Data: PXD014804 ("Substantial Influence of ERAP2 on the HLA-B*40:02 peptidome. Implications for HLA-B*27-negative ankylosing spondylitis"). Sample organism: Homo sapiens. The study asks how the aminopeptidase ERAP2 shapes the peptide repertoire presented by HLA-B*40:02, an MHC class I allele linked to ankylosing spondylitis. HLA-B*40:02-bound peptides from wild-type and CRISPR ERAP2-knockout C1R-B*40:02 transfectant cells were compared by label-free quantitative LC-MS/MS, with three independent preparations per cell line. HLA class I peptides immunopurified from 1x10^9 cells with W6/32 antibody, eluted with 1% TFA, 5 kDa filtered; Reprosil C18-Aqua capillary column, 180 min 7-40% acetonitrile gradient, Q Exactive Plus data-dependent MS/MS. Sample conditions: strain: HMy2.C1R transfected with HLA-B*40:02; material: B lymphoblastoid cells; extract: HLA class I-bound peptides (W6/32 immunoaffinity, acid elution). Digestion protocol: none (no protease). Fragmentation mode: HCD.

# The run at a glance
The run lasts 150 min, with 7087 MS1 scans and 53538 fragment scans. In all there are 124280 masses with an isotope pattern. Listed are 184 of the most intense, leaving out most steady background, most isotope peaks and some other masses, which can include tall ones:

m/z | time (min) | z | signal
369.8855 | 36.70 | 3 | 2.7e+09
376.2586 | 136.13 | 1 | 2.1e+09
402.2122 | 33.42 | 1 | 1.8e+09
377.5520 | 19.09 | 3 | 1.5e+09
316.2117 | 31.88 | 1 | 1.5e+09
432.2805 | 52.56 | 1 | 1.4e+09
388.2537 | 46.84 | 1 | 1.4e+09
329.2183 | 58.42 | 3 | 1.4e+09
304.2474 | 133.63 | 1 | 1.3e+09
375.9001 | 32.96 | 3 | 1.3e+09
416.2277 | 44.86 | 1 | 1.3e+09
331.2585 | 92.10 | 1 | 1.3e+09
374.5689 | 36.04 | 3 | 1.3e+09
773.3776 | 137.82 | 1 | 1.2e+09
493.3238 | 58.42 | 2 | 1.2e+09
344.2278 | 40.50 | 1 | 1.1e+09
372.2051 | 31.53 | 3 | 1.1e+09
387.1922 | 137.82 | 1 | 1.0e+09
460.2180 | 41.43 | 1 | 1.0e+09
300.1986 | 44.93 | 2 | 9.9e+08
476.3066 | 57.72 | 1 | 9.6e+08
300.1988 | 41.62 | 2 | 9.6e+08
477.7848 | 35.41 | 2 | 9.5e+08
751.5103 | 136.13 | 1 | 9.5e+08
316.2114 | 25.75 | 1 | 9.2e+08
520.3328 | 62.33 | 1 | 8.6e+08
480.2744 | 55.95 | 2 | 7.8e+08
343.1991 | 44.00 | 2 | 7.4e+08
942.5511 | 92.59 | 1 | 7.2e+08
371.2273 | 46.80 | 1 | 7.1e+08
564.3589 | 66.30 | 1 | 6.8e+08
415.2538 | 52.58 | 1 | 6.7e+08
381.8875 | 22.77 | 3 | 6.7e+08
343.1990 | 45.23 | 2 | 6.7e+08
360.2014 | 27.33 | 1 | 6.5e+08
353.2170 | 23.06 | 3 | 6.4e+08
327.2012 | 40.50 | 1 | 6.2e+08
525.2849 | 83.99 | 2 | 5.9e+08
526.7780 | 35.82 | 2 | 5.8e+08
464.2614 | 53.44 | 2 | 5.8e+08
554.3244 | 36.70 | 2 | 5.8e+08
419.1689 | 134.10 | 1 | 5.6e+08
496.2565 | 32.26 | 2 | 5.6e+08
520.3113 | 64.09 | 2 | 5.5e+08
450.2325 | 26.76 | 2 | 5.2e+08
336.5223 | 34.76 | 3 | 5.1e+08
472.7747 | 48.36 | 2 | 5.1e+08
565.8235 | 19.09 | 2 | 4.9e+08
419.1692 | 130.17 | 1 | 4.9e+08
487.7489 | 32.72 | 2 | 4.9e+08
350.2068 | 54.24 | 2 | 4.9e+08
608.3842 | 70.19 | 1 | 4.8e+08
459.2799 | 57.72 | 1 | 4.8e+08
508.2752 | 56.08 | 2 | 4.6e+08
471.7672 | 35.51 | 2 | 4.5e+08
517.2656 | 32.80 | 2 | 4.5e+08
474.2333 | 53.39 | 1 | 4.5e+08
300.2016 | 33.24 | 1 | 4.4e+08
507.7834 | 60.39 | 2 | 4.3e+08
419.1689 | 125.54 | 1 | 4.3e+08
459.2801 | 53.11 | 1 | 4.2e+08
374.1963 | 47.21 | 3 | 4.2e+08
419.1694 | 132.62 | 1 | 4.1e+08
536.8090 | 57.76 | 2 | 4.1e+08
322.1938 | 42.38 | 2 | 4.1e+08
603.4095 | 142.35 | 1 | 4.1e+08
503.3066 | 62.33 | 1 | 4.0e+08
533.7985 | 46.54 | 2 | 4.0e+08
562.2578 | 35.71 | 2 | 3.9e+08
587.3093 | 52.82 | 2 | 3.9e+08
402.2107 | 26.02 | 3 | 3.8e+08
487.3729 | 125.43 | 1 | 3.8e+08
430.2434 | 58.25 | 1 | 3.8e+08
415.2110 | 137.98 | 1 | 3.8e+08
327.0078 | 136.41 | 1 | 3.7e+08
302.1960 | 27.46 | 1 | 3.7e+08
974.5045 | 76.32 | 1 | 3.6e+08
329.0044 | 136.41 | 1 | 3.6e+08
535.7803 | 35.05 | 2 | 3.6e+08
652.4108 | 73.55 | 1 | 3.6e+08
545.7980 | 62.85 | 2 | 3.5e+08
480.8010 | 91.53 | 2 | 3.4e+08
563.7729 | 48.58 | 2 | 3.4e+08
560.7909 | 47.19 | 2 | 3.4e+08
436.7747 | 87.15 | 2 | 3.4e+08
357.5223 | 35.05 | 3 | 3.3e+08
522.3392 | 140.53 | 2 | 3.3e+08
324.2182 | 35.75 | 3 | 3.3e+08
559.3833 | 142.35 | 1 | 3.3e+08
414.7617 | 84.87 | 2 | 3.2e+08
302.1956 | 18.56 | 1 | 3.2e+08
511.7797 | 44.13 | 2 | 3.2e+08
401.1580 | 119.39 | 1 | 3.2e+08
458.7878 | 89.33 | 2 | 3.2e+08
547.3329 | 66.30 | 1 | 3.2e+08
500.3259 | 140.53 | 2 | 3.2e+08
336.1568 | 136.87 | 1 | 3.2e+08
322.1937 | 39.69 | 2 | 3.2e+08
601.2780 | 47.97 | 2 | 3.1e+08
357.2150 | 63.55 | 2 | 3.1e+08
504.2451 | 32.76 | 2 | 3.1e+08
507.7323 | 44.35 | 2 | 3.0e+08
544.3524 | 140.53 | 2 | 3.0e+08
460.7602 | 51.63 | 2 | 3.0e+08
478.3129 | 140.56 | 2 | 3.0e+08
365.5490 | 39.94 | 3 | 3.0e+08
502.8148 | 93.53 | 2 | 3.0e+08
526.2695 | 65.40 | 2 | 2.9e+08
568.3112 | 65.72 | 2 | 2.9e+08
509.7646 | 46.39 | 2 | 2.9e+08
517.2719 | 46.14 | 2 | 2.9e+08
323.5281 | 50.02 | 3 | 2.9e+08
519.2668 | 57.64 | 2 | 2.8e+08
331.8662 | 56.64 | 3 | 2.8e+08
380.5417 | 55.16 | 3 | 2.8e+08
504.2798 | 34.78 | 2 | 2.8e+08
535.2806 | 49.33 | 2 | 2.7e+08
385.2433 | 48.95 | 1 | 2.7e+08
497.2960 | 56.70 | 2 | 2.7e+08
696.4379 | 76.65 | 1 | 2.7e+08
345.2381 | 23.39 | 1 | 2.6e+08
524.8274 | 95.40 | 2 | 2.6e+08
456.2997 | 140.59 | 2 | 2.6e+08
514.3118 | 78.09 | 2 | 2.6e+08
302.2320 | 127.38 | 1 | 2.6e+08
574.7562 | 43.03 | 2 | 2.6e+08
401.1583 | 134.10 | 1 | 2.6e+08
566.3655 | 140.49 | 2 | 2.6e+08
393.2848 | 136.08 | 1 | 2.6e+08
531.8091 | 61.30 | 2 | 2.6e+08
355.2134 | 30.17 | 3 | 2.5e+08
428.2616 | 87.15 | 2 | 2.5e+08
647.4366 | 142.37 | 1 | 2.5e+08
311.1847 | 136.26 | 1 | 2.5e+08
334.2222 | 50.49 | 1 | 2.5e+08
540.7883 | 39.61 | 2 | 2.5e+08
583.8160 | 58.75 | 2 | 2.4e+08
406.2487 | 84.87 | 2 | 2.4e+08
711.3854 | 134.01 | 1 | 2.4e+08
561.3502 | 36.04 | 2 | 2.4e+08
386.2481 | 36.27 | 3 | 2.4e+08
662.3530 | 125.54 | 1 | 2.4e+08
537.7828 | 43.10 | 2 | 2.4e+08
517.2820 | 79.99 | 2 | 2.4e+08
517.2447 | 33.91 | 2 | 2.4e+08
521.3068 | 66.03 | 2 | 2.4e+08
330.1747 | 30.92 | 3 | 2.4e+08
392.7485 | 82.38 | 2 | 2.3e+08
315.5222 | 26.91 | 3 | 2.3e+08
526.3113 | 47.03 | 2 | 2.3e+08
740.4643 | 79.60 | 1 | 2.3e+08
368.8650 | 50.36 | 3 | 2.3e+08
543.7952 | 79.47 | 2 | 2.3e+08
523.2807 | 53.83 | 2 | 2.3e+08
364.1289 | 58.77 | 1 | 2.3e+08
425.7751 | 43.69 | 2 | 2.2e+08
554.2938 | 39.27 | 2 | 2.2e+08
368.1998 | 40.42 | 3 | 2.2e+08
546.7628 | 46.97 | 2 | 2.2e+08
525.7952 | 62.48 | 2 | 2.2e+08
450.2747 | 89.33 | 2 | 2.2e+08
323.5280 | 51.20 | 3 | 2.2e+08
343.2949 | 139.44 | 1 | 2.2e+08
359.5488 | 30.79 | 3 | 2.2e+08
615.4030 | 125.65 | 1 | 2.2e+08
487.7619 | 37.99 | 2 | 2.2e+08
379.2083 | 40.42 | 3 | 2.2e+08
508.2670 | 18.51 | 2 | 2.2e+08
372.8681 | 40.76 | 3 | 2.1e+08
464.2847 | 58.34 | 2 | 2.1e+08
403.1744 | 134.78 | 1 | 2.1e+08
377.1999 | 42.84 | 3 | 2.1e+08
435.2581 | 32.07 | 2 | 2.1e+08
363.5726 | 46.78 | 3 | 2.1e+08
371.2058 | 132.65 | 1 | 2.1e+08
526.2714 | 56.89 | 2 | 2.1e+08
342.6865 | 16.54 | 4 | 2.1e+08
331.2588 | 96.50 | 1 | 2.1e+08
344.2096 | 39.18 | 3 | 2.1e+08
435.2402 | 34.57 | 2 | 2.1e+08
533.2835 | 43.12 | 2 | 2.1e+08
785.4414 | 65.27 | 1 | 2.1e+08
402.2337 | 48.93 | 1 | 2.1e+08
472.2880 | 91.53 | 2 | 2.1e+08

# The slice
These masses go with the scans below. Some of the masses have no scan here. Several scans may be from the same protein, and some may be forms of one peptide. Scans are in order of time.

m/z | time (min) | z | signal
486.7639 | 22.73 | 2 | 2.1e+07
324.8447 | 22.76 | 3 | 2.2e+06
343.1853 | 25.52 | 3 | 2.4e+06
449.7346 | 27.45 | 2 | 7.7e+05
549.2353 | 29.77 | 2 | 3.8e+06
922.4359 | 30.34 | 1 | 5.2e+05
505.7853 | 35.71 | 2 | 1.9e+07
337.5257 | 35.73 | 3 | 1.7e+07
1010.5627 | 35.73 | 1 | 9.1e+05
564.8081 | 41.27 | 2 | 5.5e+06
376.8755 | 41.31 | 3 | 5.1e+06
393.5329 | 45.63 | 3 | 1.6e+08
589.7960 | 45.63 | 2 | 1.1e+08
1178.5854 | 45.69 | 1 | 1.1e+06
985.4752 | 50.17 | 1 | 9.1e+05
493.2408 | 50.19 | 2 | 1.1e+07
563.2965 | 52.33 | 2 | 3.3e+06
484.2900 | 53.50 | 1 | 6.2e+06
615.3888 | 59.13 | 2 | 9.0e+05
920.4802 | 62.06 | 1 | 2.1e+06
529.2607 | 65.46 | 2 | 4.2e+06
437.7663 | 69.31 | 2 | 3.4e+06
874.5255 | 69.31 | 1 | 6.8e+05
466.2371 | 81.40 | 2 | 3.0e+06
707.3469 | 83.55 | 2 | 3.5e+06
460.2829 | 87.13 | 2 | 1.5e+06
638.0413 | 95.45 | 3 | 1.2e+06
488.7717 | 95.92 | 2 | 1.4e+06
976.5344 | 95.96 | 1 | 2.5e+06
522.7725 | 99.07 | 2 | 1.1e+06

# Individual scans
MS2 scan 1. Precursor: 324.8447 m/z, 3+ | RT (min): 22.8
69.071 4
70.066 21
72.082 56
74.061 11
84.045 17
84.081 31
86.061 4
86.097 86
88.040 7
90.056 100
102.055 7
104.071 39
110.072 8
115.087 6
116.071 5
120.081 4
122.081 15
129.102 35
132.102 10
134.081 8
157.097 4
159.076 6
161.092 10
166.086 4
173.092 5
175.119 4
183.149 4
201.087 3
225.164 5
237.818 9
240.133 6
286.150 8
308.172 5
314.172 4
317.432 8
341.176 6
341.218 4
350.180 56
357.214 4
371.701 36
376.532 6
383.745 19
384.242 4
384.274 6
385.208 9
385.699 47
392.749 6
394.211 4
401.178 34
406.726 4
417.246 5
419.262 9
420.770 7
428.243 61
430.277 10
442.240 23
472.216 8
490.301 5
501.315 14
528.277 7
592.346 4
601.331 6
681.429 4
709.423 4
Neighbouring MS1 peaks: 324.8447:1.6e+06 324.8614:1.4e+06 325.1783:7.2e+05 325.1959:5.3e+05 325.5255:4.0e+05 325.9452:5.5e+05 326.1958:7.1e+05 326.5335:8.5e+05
Possible sequences:
1) REDAARAIA - firm
Source protein: Eukaryotic translation initiation factor 3 subunit G (EIF3G, O75821)
Peak annotations: {"y1": 90.056, "L/I immonium": 86.097, "b6^2+": 350.180, "b7^2+": 385.699, "b3": 401.178, "b8^2+": 442.240, "E-H2O immonium": 84.045, "y5": 501.315, "y4": 430.277, "b4": 472.216, "b2": 286.150, "E immonium": 102.055, "D immonium": 88.040, "b6-H2O^2+": 341.176}

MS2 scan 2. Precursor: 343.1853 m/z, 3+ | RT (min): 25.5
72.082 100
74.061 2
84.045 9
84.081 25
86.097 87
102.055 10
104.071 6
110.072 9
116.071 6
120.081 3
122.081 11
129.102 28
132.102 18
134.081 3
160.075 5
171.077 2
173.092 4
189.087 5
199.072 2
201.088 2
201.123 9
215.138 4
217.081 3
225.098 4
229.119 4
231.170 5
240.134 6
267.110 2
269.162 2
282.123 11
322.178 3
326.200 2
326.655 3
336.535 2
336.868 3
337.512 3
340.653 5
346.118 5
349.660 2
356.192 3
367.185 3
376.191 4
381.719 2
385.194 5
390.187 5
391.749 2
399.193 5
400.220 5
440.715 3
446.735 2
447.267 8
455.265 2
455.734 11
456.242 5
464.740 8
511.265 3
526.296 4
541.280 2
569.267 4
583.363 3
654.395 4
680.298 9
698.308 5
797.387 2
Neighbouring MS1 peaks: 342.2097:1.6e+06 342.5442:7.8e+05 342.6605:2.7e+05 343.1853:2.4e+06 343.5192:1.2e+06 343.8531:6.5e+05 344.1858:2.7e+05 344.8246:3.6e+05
Possible sequences:
1) VESEKSHVL - firm
Source protein: Diphthine methyltransferase (DPH7, Q9BTV6)
Peak annotations: {"V immonium": 72.082, "L/I immonium": 86.097, "K-NH3 immonium": 84.081, "y1": 132.102, "y8-H2O^2+": 455.734, "E immonium": 102.055, "H immonium": 110.072, "a2": 201.123, "E-H2O immonium": 84.045, "y8^2+": 464.740, "y7^2+": 400.220, "y2": 231.170, "b7^2+": 399.193, "int(ES-CO)": 189.087, "b7-H2O^2+": 390.187, "b2": 229.119, "int(SH)": 225.098, "int(ES)": 217.081, "y5": 583.363, "precursor-NH3^3+": 337.512, "b7": 797.387, "int(ES-H2O)": 199.072, "y4": 455.265}

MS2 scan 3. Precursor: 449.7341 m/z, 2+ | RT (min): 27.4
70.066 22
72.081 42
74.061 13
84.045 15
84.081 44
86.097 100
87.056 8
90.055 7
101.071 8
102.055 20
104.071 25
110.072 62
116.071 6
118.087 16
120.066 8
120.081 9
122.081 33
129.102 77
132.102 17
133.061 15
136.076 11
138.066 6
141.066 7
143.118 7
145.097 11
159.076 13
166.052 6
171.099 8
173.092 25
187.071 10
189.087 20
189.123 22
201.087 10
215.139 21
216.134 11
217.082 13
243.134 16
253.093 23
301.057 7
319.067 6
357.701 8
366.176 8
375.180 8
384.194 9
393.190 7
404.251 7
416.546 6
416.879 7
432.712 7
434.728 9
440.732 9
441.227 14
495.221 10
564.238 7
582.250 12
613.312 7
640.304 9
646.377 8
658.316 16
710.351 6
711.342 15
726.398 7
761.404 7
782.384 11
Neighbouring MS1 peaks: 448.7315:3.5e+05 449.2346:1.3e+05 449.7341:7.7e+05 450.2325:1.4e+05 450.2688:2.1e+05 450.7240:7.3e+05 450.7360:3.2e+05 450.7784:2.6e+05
Possible sequences:
1) HDIESKGL - firm
Source protein: Nitric oxide synthase 3 (NOS3, P29474)
Peak annotations: {"L/I immonium": 86.097, "H immonium": 110.072, "K-NH3 immonium": 84.081, "b2": 253.093, "y2": 189.123, "E immonium": 102.055, "y1": 132.102, "E-H2O immonium": 84.045, "b5": 582.250, "b4": 495.221, "precursor-H2O^2+": 440.732, "b7-H2O^2+": 375.180, "y6": 646.377, "b3": 366.176, "b5-H2O": 564.238, "y7": 761.404, "y4": 404.251, "b6": 710.351}

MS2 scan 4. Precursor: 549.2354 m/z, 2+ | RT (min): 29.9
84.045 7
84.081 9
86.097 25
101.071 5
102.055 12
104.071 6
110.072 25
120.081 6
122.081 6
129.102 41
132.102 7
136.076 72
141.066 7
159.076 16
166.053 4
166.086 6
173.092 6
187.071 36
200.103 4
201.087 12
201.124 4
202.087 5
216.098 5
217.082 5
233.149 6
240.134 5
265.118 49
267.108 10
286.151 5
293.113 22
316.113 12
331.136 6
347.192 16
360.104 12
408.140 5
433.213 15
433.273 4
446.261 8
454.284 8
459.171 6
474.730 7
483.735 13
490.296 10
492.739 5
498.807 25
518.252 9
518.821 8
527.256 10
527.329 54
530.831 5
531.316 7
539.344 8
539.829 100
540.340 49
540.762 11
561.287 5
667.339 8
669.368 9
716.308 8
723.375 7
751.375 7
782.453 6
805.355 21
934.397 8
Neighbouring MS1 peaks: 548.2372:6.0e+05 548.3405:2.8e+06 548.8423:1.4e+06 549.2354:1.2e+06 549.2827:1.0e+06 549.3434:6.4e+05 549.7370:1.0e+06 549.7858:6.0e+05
Possible sequences:
1) YEDEDVKEA - firm
Source protein: Cytochrome b-c1 complex subunit 7 (UQCRB, P14927)
Peak annotations: {"Y immonium": 136.076, "a2": 265.118, "b2": 293.113, "y7": 805.355, "y3": 347.192, "E immonium": 102.055, "int(DED)": 360.104, "y2-H2O": 201.087, "K-NH3 immonium": 84.081, "y4": 446.261, "y8": 934.397, "E-H2O immonium": 84.045, "int(DEDV)": 459.171, "b3": 408.140, "y5": 561.287}

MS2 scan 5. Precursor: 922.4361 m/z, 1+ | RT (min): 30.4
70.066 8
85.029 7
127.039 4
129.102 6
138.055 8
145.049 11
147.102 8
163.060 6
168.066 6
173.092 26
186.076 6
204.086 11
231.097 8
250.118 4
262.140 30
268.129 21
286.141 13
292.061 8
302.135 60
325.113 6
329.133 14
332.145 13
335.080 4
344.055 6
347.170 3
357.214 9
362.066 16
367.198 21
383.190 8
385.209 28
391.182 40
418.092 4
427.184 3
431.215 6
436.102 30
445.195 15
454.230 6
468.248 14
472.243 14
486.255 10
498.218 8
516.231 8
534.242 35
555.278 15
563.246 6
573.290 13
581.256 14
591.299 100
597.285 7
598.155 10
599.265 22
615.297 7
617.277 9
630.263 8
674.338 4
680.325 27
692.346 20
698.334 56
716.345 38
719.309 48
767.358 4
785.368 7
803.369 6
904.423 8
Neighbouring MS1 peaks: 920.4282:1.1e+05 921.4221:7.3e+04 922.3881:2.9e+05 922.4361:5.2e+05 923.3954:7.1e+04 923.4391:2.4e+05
Possible sequences:
1) TETPSTVST - firm
Source protein: Bromodomain adjacent to zinc finger domain protein 1A (BAZ1A, Q9NRL2)
Peak annotations: {"y6": 591.299, "b7-H2O": 698.334, "b7": 716.345, "int(PSTV)": 385.209, "b6-H2O": 599.265, "int(TPS-H2O)": 268.129, "y7": 692.346, "int(PSTVS)": 472.243, "y6-H2O": 573.290, "int(TPS)": 286.141, "b3": 332.145, "b6": 617.277, "b2": 231.097, "P immonium": 70.066, "b5": 516.231, "b5-H2O": 498.218, "precursor-H2O": 904.423, "b8-H2O": 785.368, "y7-H2O": 674.338}

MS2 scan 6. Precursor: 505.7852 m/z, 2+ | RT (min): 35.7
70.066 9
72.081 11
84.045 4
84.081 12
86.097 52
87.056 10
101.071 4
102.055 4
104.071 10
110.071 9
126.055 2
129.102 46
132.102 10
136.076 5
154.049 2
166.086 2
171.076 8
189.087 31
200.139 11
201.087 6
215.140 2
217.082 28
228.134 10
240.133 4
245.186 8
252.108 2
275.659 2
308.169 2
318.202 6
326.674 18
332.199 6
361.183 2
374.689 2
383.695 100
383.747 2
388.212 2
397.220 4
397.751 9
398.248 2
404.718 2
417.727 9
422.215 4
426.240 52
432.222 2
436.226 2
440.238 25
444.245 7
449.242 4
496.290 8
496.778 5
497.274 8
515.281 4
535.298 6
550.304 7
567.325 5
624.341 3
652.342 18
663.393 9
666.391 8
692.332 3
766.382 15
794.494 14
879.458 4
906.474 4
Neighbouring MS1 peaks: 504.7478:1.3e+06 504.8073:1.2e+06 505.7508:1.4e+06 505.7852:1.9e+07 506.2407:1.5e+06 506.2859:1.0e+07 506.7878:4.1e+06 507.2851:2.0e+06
Possible sequences:
1) SEKVAHNIL - firm
Source protein: Spartin (SPART, Q8N0X7)
Peak annotations: {"b7^2+": 383.695, "L/I immonium": 86.097, "a2": 189.087, "b2": 217.082, "b8^2+": 440.238, "b6": 652.342, "b6^2+": 326.674, "b7": 766.382, "y7": 794.494, "K-NH3 immonium": 84.081, "V immonium": 72.081, "int(NI-CO)": 200.139, "y1": 132.102, "int(NI)": 228.134, "N immonium": 87.056, "H immonium": 110.071, "y7^2+": 397.751, "precursor-NH3^2+": 497.274, "y2": 245.186, "y4": 496.290, "y6": 666.391, "b4": 444.245, "y5": 567.325, "precursor-H2O^2+": 496.778, "y4-NH3^2+": 240.133, "E-H2O immonium": 84.045, "b5": 515.281, "E immonium": 102.055, "int(VAHN)": 422.215, "b7-H2O^2+": 374.689, "int(HN)": 252.108, "int(VAH)": 308.169}

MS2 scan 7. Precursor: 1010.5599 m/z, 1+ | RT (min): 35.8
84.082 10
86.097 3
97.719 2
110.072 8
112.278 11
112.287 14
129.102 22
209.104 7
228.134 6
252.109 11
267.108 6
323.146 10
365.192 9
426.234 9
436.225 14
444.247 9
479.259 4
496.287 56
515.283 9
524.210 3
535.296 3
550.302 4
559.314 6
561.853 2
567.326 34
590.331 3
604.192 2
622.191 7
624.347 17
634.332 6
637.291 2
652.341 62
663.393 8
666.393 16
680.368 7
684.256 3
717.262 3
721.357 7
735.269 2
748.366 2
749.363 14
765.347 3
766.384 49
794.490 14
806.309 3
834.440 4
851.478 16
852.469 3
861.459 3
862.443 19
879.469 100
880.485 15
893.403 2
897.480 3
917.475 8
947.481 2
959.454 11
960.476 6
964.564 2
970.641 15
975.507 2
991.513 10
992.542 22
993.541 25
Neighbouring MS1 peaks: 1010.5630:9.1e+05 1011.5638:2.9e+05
Same neutral mass as scan 6, at another charge and at about the same time. The peaks in common include that scan's b4, b5, b6, b7, y4, y5, y6 and y7.
Possible sequences:
1) SEKVAHNIL - firm
Source protein: Spartin (SPART, Q8N0X7)
Peak annotations: {"b8": 879.469, "b6": 652.341, "y4": 496.287, "b7": 766.384, "y5": 567.326, "precursor-NH3": 993.541, "b8-NH3": 862.443, "a6": 624.347, "y6": 666.393, "a8": 851.478, "y7": 794.490, "b7-NH3": 749.363, "int(HN)": 252.109, "int(AHN)": 323.146, "K-NH3 immonium": 84.082, "b5": 515.283, "b4-H2O": 426.234, "int(HNI)": 365.192, "b4": 444.247, "H immonium": 110.072, "int(AH)": 209.104, "b6-H2O": 634.332, "int(NI)": 228.134, "y4-NH3": 479.259, "y5-NH3": 550.302, "b8-H2O": 861.459, "L/I immonium": 86.097}

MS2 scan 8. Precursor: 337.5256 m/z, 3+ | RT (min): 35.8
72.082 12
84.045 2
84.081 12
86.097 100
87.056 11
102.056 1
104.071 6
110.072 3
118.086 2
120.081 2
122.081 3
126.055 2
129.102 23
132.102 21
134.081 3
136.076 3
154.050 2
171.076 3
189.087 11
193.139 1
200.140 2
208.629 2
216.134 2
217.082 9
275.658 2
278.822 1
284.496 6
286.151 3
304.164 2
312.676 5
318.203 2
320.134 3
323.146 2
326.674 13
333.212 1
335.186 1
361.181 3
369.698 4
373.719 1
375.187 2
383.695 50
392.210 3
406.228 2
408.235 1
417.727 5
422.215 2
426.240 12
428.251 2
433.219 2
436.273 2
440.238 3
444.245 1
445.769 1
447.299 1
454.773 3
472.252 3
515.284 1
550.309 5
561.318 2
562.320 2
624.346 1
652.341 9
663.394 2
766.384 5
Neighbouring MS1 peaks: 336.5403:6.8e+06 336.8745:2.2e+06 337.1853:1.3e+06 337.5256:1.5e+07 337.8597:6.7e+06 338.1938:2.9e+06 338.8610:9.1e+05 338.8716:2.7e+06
The same neutral mass as scan 6, at another charge and at about the same time. Recurring here: that scan's b4, b5, b6, b6^2+, b7, b7^2+, b8^2+ and y1.
Possible sequences:
1) SEKVAHNIL - firm
Source protein: Spartin (SPART, Q8N0X7)
Peak annotations: {"L/I immonium": 86.097, "b7^2+": 383.695, "y1": 132.102, "b6^2+": 326.674, "K-NH3 immonium": 84.081, "V immonium": 72.082, "N immonium": 87.056, "a2": 189.087, "b6": 652.341, "b2": 217.082, "b7": 766.384, "b8^2+": 440.238, "H immonium": 110.072, "int(VAHN)": 422.215, "int(AHN)": 323.146, "int(EKVA)": 428.251, "E-H2O immonium": 84.045, "b7-NH3^2+": 375.187, "E immonium": 102.056, "b5": 515.284, "b4": 444.245, "a6": 624.346}

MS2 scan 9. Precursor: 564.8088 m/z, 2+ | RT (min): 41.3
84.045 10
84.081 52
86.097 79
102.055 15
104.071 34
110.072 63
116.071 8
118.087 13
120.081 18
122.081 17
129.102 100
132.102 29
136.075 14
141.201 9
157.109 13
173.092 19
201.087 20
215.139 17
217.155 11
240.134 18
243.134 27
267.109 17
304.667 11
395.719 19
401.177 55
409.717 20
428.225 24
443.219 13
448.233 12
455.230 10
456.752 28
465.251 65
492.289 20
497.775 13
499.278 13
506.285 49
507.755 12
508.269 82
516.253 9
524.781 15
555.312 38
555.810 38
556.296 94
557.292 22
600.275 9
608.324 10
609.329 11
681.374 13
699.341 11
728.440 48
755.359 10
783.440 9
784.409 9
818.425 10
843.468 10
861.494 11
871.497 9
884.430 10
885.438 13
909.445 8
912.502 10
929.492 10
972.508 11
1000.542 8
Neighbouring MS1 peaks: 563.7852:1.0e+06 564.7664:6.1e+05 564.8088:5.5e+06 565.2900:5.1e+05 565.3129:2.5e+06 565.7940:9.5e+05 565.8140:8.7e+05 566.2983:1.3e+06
Possible sequences:
1) REDAARAIAGV - firm
Source protein: Eukaryotic translation initiation factor 3 subunit G (EIF3G, O75821)
Peak annotations: {"precursor-NH3^2+": 556.296, "L/I immonium": 86.097, "b3": 401.177, "y8": 728.440, "E immonium": 102.055, "y1": 118.087, "y10": 972.508, "y9": 843.468, "E-H2O immonium": 84.045}

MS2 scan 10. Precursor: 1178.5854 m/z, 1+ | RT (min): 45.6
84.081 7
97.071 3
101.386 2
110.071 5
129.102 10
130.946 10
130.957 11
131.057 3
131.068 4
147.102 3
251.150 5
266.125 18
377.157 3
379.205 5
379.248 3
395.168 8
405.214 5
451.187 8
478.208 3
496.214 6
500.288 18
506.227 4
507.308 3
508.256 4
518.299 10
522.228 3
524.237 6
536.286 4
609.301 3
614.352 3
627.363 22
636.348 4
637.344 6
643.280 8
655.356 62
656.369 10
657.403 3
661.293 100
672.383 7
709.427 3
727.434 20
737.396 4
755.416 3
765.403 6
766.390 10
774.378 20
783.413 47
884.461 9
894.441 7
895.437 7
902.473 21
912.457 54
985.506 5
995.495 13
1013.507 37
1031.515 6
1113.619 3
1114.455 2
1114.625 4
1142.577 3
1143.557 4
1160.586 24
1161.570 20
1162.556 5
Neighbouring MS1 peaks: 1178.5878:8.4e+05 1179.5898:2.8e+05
Possible sequences:
1) FEKIHQETF - firm
Source protein: Splicing factor 3B subunit 3 (SF3B3, Q15393)
Peak annotations: {"y5": 661.293, "b5": 655.356, "b7": 912.457, "b6": 783.413, "b8": 1013.507, "a5": 627.363, "y7": 902.473, "y6": 774.378, "int(HQ)": 266.125, "b4-H2O": 500.288, "b8-H2O": 995.495, "b6-NH3": 766.390, "b4": 518.299, "y7-H2O": 884.461, "int(HQE)": 395.168, "y5-H2O": 643.280, "b7-NH3": 895.437, "b7-H2O": 894.441, "K-NH3 immonium": 84.081, "y4": 524.237, "y8": 1031.515, "int(HQET)": 496.214, "b6-H2O": 765.403, "b5-H2O": 637.344, "a8": 985.506, "H immonium": 110.071, "int(IH)": 251.150, "b3": 405.214, "y4-H2O": 506.227, "int(KIHQ)": 507.308, "a6": 755.416, "int(HQE-H2O)": 377.157}

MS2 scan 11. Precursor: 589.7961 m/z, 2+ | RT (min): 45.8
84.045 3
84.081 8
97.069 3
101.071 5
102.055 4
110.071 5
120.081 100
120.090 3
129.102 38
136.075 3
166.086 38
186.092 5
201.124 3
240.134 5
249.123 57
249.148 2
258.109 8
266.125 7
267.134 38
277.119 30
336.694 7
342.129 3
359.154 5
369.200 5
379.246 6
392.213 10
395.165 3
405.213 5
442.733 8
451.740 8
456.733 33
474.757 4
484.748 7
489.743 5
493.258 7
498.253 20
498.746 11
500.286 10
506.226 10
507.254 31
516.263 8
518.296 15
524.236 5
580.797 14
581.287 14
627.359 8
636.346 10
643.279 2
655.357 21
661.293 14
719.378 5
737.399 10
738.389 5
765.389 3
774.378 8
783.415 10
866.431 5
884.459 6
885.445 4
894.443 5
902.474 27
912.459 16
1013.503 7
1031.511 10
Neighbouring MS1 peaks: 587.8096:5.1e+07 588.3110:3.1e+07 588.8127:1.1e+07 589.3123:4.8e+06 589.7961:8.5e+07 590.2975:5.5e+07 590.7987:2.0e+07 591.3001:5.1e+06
Same neutral mass as scan 10, in a different charge state and at about the same time. The peaks in common include that scan's b6, b7, b8, y4, y5, y6, y7 and y8.
Possible sequences:
1) FEKIHQETF - firm
Source protein: Splicing factor 3B subunit 3 (SF3B3, Q15393)
Peak annotations: {"F immonium": 120.081, "a2": 249.123, "y1": 166.086, "y2": 267.134, "b7^2+": 456.733, "b8^2+": 507.254, "b2": 277.119, "y7": 902.474, "b5": 655.357, "b8-H2O^2+": 498.253, "b7": 912.459, "b4": 518.296, "y5": 661.293, "precursor-H2O^2+": 580.797, "precursor-NH3^2+": 581.287, "b8-NH3^2+": 498.746, "y4-H2O": 506.226, "y8": 1031.511, "b4-H2O": 500.286, "b6^2+": 392.213, "b6": 783.415, "y7-H2O^2+": 442.733, "y8^2+": 516.263, "y7^2+": 451.740, "K-NH3 immonium": 84.081, "y6": 774.378, "a5": 627.359, "int(QE)": 258.109, "b8": 1013.503, "int(HQ)": 266.125, "int(KIH)": 379.246, "y7-H2O": 884.459, "b3": 405.213, "y4": 524.236, "int(QET)": 359.154, "Q immonium": 101.071, "H immonium": 110.071, "b7-H2O": 894.443, "y7-NH3": 885.445, "E immonium": 102.055, "E-H2O immonium": 84.045, "int(HQE)": 395.165, "y5-H2O": 643.279}

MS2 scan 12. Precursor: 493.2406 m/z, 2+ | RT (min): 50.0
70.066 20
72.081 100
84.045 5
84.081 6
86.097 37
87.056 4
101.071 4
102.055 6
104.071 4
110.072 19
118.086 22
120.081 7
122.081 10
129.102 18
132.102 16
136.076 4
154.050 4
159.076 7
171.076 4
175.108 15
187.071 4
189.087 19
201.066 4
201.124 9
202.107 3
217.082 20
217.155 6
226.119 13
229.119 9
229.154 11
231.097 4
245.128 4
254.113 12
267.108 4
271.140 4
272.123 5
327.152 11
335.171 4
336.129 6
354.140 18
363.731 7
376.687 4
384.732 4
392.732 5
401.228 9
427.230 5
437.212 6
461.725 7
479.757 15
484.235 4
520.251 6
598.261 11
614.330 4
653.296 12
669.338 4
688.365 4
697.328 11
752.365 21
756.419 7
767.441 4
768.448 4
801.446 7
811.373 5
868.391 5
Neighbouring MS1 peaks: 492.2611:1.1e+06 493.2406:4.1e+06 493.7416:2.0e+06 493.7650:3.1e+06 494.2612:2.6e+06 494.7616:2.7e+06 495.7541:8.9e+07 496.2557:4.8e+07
Possible sequences:
1) SEHPFVNGV - firm
Source protein: Cerebellar degeneration-related protein 2 (CDR2, Q01850)
Peak annotations: {"V immonium": 72.081, "y1": 118.086, "y7-NH3": 752.365, "b2": 217.082, "P immonium": 70.066, "H immonium": 110.072, "a2": 189.087, "b3": 354.140, "y2": 175.108, "b6": 697.328, "b5": 598.261, "F immonium": 120.081, "E immonium": 102.055, "b3-H2O": 336.129, "b7": 811.373, "b8": 868.391, "E-H2O immonium": 84.045, "y3-NH3": 272.123, "precursor-H2O^2+": 484.235, "int(EH)": 267.108, "int(PF)": 245.128, "a6": 669.338, "y3-H2O": 271.140, "y7-NH3^2+": 376.687, "N immonium": 87.056}

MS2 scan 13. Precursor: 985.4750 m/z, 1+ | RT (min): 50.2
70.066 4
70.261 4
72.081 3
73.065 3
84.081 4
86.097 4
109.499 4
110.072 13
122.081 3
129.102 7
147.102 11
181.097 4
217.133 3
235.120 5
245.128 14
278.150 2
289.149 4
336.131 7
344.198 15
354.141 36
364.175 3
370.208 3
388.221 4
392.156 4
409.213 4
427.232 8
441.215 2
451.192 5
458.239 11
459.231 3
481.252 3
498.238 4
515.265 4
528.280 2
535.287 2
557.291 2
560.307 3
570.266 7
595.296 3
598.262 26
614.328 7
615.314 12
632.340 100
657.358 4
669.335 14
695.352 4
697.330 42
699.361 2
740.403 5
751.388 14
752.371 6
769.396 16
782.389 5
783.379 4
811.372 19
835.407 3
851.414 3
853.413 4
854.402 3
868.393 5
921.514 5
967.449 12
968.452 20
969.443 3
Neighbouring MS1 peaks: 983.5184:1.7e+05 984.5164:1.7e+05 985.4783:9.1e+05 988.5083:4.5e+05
The same neutral mass as scan 12, at another charge and at about the same time. Shared peaks include scan 12's b3, b5, b6, b7 and b8.
Possible sequences:
1) SEHPFVNGV - firm
Source protein: Cerebellar degeneration-related protein 2 (CDR2, Q01850)
Peak annotations: {"y6": 632.340, "b6": 697.330, "b3": 354.141, "b5": 598.262, "precursor-NH3": 968.452, "b7": 811.372, "y7": 769.396, "int(PFV)": 344.198, "a6": 669.335, "int(PF)": 245.128, "H immonium": 110.072, "y6-NH3": 615.314, "int(PFVN)": 458.239, "a5": 570.266, "y7-NH3": 752.371, "b8": 868.393, "b4": 451.192, "int(HP)": 235.120, "P immonium": 70.066, "y4": 388.221, "a7": 783.379, "y3": 289.149, "int(PF-CO)": 217.133, "V immonium": 72.081, "y4-H2O": 370.208, "int(HPFV)": 481.252, "y5": 535.287}

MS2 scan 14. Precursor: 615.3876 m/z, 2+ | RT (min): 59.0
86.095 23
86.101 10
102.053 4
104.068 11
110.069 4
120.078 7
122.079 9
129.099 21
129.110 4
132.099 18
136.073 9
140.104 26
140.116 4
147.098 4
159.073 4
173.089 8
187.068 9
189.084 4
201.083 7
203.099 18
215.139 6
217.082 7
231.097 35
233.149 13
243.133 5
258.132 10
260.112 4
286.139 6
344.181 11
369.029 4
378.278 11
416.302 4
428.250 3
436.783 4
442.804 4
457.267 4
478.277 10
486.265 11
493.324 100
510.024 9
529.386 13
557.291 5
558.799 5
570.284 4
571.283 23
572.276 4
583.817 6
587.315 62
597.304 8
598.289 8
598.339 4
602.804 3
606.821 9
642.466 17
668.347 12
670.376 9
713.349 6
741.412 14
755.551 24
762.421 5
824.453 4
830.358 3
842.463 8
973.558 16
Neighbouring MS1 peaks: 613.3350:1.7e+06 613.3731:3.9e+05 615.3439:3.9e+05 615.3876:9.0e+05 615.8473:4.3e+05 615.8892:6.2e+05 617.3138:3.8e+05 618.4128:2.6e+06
Possible sequences: unassigned

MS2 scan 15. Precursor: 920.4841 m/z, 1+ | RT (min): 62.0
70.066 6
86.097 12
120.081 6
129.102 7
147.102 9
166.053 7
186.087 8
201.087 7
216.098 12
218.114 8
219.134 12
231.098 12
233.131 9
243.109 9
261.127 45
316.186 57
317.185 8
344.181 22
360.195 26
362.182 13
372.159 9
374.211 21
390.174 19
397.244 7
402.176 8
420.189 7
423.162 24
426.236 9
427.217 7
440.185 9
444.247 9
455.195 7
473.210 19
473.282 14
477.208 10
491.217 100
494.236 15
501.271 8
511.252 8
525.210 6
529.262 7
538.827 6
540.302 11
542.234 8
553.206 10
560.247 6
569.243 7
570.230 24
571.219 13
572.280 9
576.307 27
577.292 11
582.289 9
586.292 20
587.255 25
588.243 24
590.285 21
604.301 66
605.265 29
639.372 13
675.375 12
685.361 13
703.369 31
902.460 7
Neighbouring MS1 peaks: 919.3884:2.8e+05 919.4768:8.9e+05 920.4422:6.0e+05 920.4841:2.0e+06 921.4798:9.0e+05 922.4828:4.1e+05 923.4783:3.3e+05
Possible sequences:
1) TEIM[+15.9949]IVQA - good
Source protein: Bromodomain-containing protein 4 (BRD4, O60885)
Peak annotations: {"b4": 491.217, "b5": 604.301, "a3": 316.186, "b6": 703.369, "a5": 576.307, "int(M[+15.9949]IV)": 360.195, "b3": 344.181, "int(IM[+15.9949]I)": 374.211, "b5-H2O": 586.292, "b4-H2O": 473.210, "int(IM[+15.9949]IV)": 473.282, "b6-H2O": 685.361, "b6-CH4SO": 639.372, "L/I immonium": 86.097, "b2": 231.098, "a6": 675.375, "b5-CH4SO": 540.302, "y3": 317.185, "y2": 218.114, "precursor-H2O": 902.460, "b4-CH4SO": 427.217}

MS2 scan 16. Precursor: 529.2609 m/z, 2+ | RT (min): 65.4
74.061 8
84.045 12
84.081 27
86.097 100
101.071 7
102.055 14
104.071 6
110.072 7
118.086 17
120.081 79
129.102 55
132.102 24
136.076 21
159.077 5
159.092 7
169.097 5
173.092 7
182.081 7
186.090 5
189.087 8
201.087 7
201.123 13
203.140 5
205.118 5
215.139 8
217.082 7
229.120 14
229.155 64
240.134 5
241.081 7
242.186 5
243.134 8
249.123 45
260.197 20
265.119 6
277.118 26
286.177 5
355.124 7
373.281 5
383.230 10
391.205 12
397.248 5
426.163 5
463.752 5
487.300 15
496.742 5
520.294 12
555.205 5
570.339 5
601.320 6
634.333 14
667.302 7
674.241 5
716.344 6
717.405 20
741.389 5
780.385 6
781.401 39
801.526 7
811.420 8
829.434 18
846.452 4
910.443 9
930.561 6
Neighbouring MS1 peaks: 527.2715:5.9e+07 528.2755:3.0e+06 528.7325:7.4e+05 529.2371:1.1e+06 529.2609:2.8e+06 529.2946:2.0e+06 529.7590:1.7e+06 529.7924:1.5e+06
Possible sequences:
1) FEFM[+15.9949]QRAL - firm
Source protein: NELL2-interacting cell ontogeny regulator 1 (NICOL1, Q5BLP8)
Peak annotations: {"L/I immonium": 86.097, "F immonium": 120.081, "a2": 249.123, "y6": 781.401, "b2": 277.118, "y1": 132.102, "y6-CH4SO": 717.405, "y4": 487.300, "E immonium": 102.055, "y5": 634.333, "y6^2+": 391.205, "E-H2O immonium": 84.045, "y7": 910.443, "Q immonium": 101.071, "y2": 203.140, "y5-CH4SO": 570.339, "y7-CH4SO": 846.452}

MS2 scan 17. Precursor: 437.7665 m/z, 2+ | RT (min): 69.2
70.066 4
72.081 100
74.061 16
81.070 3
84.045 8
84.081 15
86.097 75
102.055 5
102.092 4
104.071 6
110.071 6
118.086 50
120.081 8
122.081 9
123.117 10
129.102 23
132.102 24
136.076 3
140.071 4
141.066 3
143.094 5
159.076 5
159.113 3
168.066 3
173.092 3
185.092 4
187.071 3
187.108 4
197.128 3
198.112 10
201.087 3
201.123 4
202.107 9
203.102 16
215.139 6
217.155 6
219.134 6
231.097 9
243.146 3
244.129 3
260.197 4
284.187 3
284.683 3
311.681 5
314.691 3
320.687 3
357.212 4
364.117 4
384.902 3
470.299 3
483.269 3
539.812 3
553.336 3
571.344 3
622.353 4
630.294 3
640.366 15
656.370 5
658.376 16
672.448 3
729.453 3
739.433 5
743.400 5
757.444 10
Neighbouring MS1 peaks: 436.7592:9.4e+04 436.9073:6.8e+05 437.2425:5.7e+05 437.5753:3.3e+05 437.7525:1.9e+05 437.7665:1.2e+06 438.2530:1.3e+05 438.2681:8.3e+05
Possible sequences:
1) KDILTSVV - good
Source protein: Transcriptional adapter 1 (TADA1, Q96BN2)
Peak annotations: {"V immonium": 72.081, "L/I immonium": 86.097, "y1": 118.086, "b6": 658.376, "T immonium": 74.061, "b6-H2O": 640.366, "K-NH3 immonium": 84.081, "b7": 757.444, "int(LT)": 215.139, "y2": 217.155, "b7-H2O": 739.433, "int(SV)": 187.108, "b3": 357.212, "b5-H2O": 553.336, "b4": 470.299, "b2": 244.129, "a7": 729.453, "int(SV-CO)": 159.113, "b6-H2O^2+": 320.687, "int(LT-H2O)": 197.128, "b5": 571.344}

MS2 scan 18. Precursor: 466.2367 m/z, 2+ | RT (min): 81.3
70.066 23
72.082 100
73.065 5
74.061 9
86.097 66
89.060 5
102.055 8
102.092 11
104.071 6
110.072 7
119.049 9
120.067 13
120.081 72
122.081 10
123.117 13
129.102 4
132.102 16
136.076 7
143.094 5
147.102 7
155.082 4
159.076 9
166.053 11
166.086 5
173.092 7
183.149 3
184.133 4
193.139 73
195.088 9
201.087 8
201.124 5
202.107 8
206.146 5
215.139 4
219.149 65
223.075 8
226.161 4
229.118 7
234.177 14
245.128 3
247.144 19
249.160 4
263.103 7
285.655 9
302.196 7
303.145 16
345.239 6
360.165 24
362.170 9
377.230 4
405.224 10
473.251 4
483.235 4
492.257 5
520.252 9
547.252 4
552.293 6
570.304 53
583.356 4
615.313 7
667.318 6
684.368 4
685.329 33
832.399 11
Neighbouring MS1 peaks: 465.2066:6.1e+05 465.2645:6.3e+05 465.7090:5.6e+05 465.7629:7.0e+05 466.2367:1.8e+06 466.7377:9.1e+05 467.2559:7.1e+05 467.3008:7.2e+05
Possible sequences:
1) VFDPIGHF - firm
Source protein: Bromodomain-containing protein 4 (BRD4, O60885)
Peak annotations: {"V immonium": 72.082, "F immonium": 120.081, "L/I immonium": 86.097, "a2": 219.149, "y5": 570.304, "y6": 685.329, "y3": 360.165, "P immonium": 70.066, "b2": 247.144, "y2": 303.145, "y7": 832.399, "int(PIGH)": 405.224, "b3": 362.170, "int(GH)": 195.088, "y5^2+": 285.655, "H immonium": 110.072, "int(FD)": 263.103, "y6-H2O": 667.318, "y1": 166.086, "y4": 473.251}

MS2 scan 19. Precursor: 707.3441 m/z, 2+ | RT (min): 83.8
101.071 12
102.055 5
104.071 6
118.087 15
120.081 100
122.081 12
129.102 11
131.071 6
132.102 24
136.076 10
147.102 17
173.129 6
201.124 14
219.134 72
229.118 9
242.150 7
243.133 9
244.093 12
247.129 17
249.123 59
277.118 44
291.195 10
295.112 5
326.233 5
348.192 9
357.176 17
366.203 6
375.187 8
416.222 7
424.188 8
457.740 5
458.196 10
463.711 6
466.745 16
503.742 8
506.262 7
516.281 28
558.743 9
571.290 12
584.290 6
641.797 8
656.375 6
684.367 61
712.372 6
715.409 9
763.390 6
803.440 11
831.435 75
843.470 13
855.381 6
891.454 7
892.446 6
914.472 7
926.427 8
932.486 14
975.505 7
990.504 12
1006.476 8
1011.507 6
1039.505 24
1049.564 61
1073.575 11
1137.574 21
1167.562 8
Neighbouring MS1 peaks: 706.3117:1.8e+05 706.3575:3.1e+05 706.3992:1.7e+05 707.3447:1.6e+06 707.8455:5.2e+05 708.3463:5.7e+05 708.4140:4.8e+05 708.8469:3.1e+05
Relative to scan 16, this peptide measures about 356.17 Da heavier. Shared peaks include scan 16's b2 and y1. Shifted by that mass: scan 16's y4 to 843.470 (y7 here), y5 to 990.504 (y8 here), y6 to 1137.574 (y9 here).
Possible sequences:
1) FEFM[+15.9949]QRALQDL - firm
Source protein: NELL2-interacting cell ontogeny regulator 1 (NICOL1, Q5BLP8)
Peak annotations: {"F immonium": 120.081, "a2": 249.123, "b2": 277.118, "y1": 132.102, "b8": 1039.505, "y9": 1137.574, "y2": 247.129, "y3-H2O": 357.176, "y7": 843.470, "y8": 990.504, "Q immonium": 101.071, "y9-CH4SO": 1073.575, "y6": 715.409, "y2-H2O": 229.118, "y3": 375.187, "b9": 1167.562, "b3": 424.188, "b7": 926.427, "b10^2+": 641.797, "b8-CH4SO": 975.505, "b7^2+": 463.711, "a8": 1011.507, "b9^2+": 584.290, "b6": 855.381, "E immonium": 102.055}

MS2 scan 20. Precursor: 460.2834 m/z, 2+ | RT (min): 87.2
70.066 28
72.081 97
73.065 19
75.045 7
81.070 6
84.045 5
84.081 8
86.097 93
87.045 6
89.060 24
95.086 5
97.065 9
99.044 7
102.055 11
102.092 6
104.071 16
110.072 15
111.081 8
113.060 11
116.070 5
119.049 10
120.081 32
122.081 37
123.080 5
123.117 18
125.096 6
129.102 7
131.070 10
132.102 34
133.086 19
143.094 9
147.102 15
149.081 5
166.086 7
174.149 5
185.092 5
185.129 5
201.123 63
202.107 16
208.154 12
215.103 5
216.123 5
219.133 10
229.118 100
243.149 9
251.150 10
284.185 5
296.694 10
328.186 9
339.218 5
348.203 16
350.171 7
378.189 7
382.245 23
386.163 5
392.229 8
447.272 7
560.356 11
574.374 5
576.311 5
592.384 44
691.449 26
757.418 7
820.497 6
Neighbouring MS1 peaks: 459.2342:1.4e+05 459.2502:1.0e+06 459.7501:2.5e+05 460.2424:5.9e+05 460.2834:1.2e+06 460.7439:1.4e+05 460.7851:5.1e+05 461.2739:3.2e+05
Possible sequences:
1) VEVPLHLL - firm
Source protein: Ubiquitin carboxyl-terminal hydrolase 34 (USP34, Q70CQ2)
Peak annotations: {"b2": 229.118, "V immonium": 72.081, "L/I immonium": 86.097, "a2": 201.123, "y5": 592.384, "y1": 132.102, "P immonium": 70.066, "y6": 691.449, "y3": 382.245, "int(PLH)": 348.203, "H immonium": 110.072, "E immonium": 102.055, "int(LH)": 251.150, "y5^2+": 296.694, "b3": 328.186, "int(VPLH)": 447.272, "y7": 820.497, "E-H2O immonium": 84.045}

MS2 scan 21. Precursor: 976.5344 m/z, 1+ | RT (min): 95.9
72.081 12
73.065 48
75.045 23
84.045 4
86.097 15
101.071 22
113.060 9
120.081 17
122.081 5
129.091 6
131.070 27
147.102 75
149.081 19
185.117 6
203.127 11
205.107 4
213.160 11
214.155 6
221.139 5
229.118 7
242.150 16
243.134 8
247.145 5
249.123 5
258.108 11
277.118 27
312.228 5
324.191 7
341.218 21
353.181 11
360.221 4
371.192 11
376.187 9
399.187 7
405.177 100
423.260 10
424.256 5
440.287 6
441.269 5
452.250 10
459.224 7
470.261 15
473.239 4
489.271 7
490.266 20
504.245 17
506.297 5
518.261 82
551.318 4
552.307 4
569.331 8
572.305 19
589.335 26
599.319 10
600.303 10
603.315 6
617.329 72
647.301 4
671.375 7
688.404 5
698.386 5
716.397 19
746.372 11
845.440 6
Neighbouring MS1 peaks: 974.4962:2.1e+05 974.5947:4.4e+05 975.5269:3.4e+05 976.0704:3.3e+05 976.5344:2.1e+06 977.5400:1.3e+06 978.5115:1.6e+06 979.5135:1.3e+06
Possible sequences:
1) FEQLVVEL - firm
Source protein: Bromodomain adjacent to zinc finger domain protein 1A (BAZ1A, Q9NRL2)
Peak annotations: {"b3": 405.177, "b4": 518.261, "b5": 617.329, "b2": 277.118, "a5": 589.335, "Q immonium": 101.071, "int(QLV)": 341.218, "a4": 490.266, "b6": 716.397, "F immonium": 120.081, "L/I immonium": 86.097, "int(EQLV)": 470.261, "V immonium": 72.081, "int(EQL)": 371.192, "int(EQL-H2O)": 353.181, "b5-NH3": 600.303, "b5-H2O": 599.319, "y2-H2O": 243.134, "b7": 845.440, "int(QLVV)": 440.287, "int(LVV)": 312.228, "y4-H2O": 441.269, "a2": 249.123, "a6": 688.404, "b6-H2O": 698.386, "E-H2O immonium": 84.045}

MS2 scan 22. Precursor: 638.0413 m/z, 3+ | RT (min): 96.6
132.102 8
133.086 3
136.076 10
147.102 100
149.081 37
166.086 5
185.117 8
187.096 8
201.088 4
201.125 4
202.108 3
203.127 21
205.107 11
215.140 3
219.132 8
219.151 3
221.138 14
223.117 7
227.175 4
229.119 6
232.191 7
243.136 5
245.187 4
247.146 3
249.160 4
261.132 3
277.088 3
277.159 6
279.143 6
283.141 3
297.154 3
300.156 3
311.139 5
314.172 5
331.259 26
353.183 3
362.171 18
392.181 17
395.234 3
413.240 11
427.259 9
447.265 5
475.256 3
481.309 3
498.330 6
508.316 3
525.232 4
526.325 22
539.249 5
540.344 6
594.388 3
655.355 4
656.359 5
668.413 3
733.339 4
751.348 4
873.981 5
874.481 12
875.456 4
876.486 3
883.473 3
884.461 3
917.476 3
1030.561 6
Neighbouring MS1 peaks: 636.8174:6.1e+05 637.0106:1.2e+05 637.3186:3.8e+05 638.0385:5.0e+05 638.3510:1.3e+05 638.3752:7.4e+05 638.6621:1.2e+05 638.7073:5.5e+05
Possible sequences: no reliable match

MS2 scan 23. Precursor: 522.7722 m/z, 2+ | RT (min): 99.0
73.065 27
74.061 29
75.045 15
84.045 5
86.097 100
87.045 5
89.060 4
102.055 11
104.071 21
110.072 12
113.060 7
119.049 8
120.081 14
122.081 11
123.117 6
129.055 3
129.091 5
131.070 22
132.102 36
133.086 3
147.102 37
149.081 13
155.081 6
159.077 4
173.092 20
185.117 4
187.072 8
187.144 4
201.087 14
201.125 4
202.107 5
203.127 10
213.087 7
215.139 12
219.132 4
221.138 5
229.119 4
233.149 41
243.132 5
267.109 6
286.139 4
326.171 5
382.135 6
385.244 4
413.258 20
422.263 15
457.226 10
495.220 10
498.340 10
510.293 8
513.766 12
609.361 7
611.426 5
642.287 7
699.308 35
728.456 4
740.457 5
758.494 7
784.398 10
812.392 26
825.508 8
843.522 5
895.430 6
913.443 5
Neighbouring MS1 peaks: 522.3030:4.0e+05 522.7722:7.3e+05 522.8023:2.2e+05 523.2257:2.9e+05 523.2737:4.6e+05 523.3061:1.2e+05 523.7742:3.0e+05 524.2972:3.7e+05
Possible sequences:
1) HEDIFGLTL - firm
Source protein: Nitric oxide synthase 3 (NOS3, P29474)
Peak annotations: {"L/I immonium": 86.097, "y2": 233.149, "y1": 132.102, "b6": 699.308, "T immonium": 74.061, "b7": 812.392, "F immonium": 120.081, "precursor-H2O^2+": 513.766, "y2-H2O": 215.139, "H immonium": 110.072, "E immonium": 102.055, "a7": 784.398, "b4": 495.220, "b8^2+": 457.226, "b5": 642.287, "b3": 382.135, "b8-H2O": 895.430, "b2": 267.109, "E-H2O immonium": 84.045, "b8": 913.443, "y4-H2O": 385.244, "int(DI-CO)": 201.125, "int(DI)": 229.119}

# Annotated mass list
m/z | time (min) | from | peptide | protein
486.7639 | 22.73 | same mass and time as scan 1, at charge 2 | REDAARAIA | EIF3G
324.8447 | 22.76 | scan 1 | REDAARAIA | EIF3G
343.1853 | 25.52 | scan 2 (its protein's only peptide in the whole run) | VESEKSHVL | DPH7 (rests on one peptide)
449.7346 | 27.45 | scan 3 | HDIESKGL | NOS3
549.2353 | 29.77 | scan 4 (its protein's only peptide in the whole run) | YEDEDVKEA | UQCRB (rests on one peptide)
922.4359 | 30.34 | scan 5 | TETPSTVST | BAZ1A
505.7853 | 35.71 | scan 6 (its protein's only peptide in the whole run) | SEKVAHNIL | SPART (rests on one peptide)
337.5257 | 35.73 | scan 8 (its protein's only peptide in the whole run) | SEKVAHNIL | SPART (rests on one peptide)
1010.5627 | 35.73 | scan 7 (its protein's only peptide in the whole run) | SEKVAHNIL | SPART (rests on one peptide)
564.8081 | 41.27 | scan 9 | REDAARAIAGV | EIF3G
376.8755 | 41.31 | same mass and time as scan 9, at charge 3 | REDAARAIAGV | EIF3G
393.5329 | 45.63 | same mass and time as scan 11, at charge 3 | FEKIHQETF | SF3B3
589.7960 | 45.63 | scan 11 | FEKIHQETF | SF3B3
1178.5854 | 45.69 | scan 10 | FEKIHQETF | SF3B3
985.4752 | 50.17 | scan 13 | SEHPFVNGV | CDR2
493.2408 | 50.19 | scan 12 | SEHPFVNGV | CDR2
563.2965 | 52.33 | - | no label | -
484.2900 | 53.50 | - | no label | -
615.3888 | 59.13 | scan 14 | no label | -
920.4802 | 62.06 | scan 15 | TEIM[+15.9949]IVQA | BRD4
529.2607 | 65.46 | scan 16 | FEFM[+15.9949]QRAL | NICOL1
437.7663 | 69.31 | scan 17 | KDILTSVV | TADA1
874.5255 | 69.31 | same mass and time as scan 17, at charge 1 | KDILTSVV | TADA1
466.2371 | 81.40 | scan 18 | VFDPIGHF | BRD4
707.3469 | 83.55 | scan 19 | FEFM[+15.9949]QRALQDL | NICOL1
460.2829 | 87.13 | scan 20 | VEVPLHLL | USP34
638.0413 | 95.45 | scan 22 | no label | -
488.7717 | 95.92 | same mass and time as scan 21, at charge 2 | FEQLVVEL | BAZ1A
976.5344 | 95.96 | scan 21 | FEQLVVEL | BAZ1A
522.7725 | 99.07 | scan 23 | HEDIFGLTL | NOS3

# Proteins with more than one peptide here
- Scans 1 and 9: 2 peptides of Eukaryotic translation initiation factor 3 subunit G (EIF3G, O75821). These scans cover residues 290-300 of its 320 residues.
- Scans 3 and 23: 2 peptides of Nitric oxide synthase 3 (NOS3, P29474). These scans cover residues 1030-1037 and 1156-1164 of its 1203 residues.
- Scans 5 and 21: 2 peptides of Bromodomain adjacent to zinc finger domain protein 1A (BAZ1A, Q9NRL2). These scans cover residues 1057-1065 and 1438-1445 of its 1556 residues.
- Scans 15 and 18: 2 peptides of Bromodomain-containing protein 4 (BRD4, O60885). These scans cover residues 169-176 and 816-823 of its 1362 residues.
- Scans 16 and 19: 2 peptides of NELL2-interacting cell ontogeny regulator 1 (NICOL1, Q5BLP8). These scans cover residues 54-64 of its 95 residues.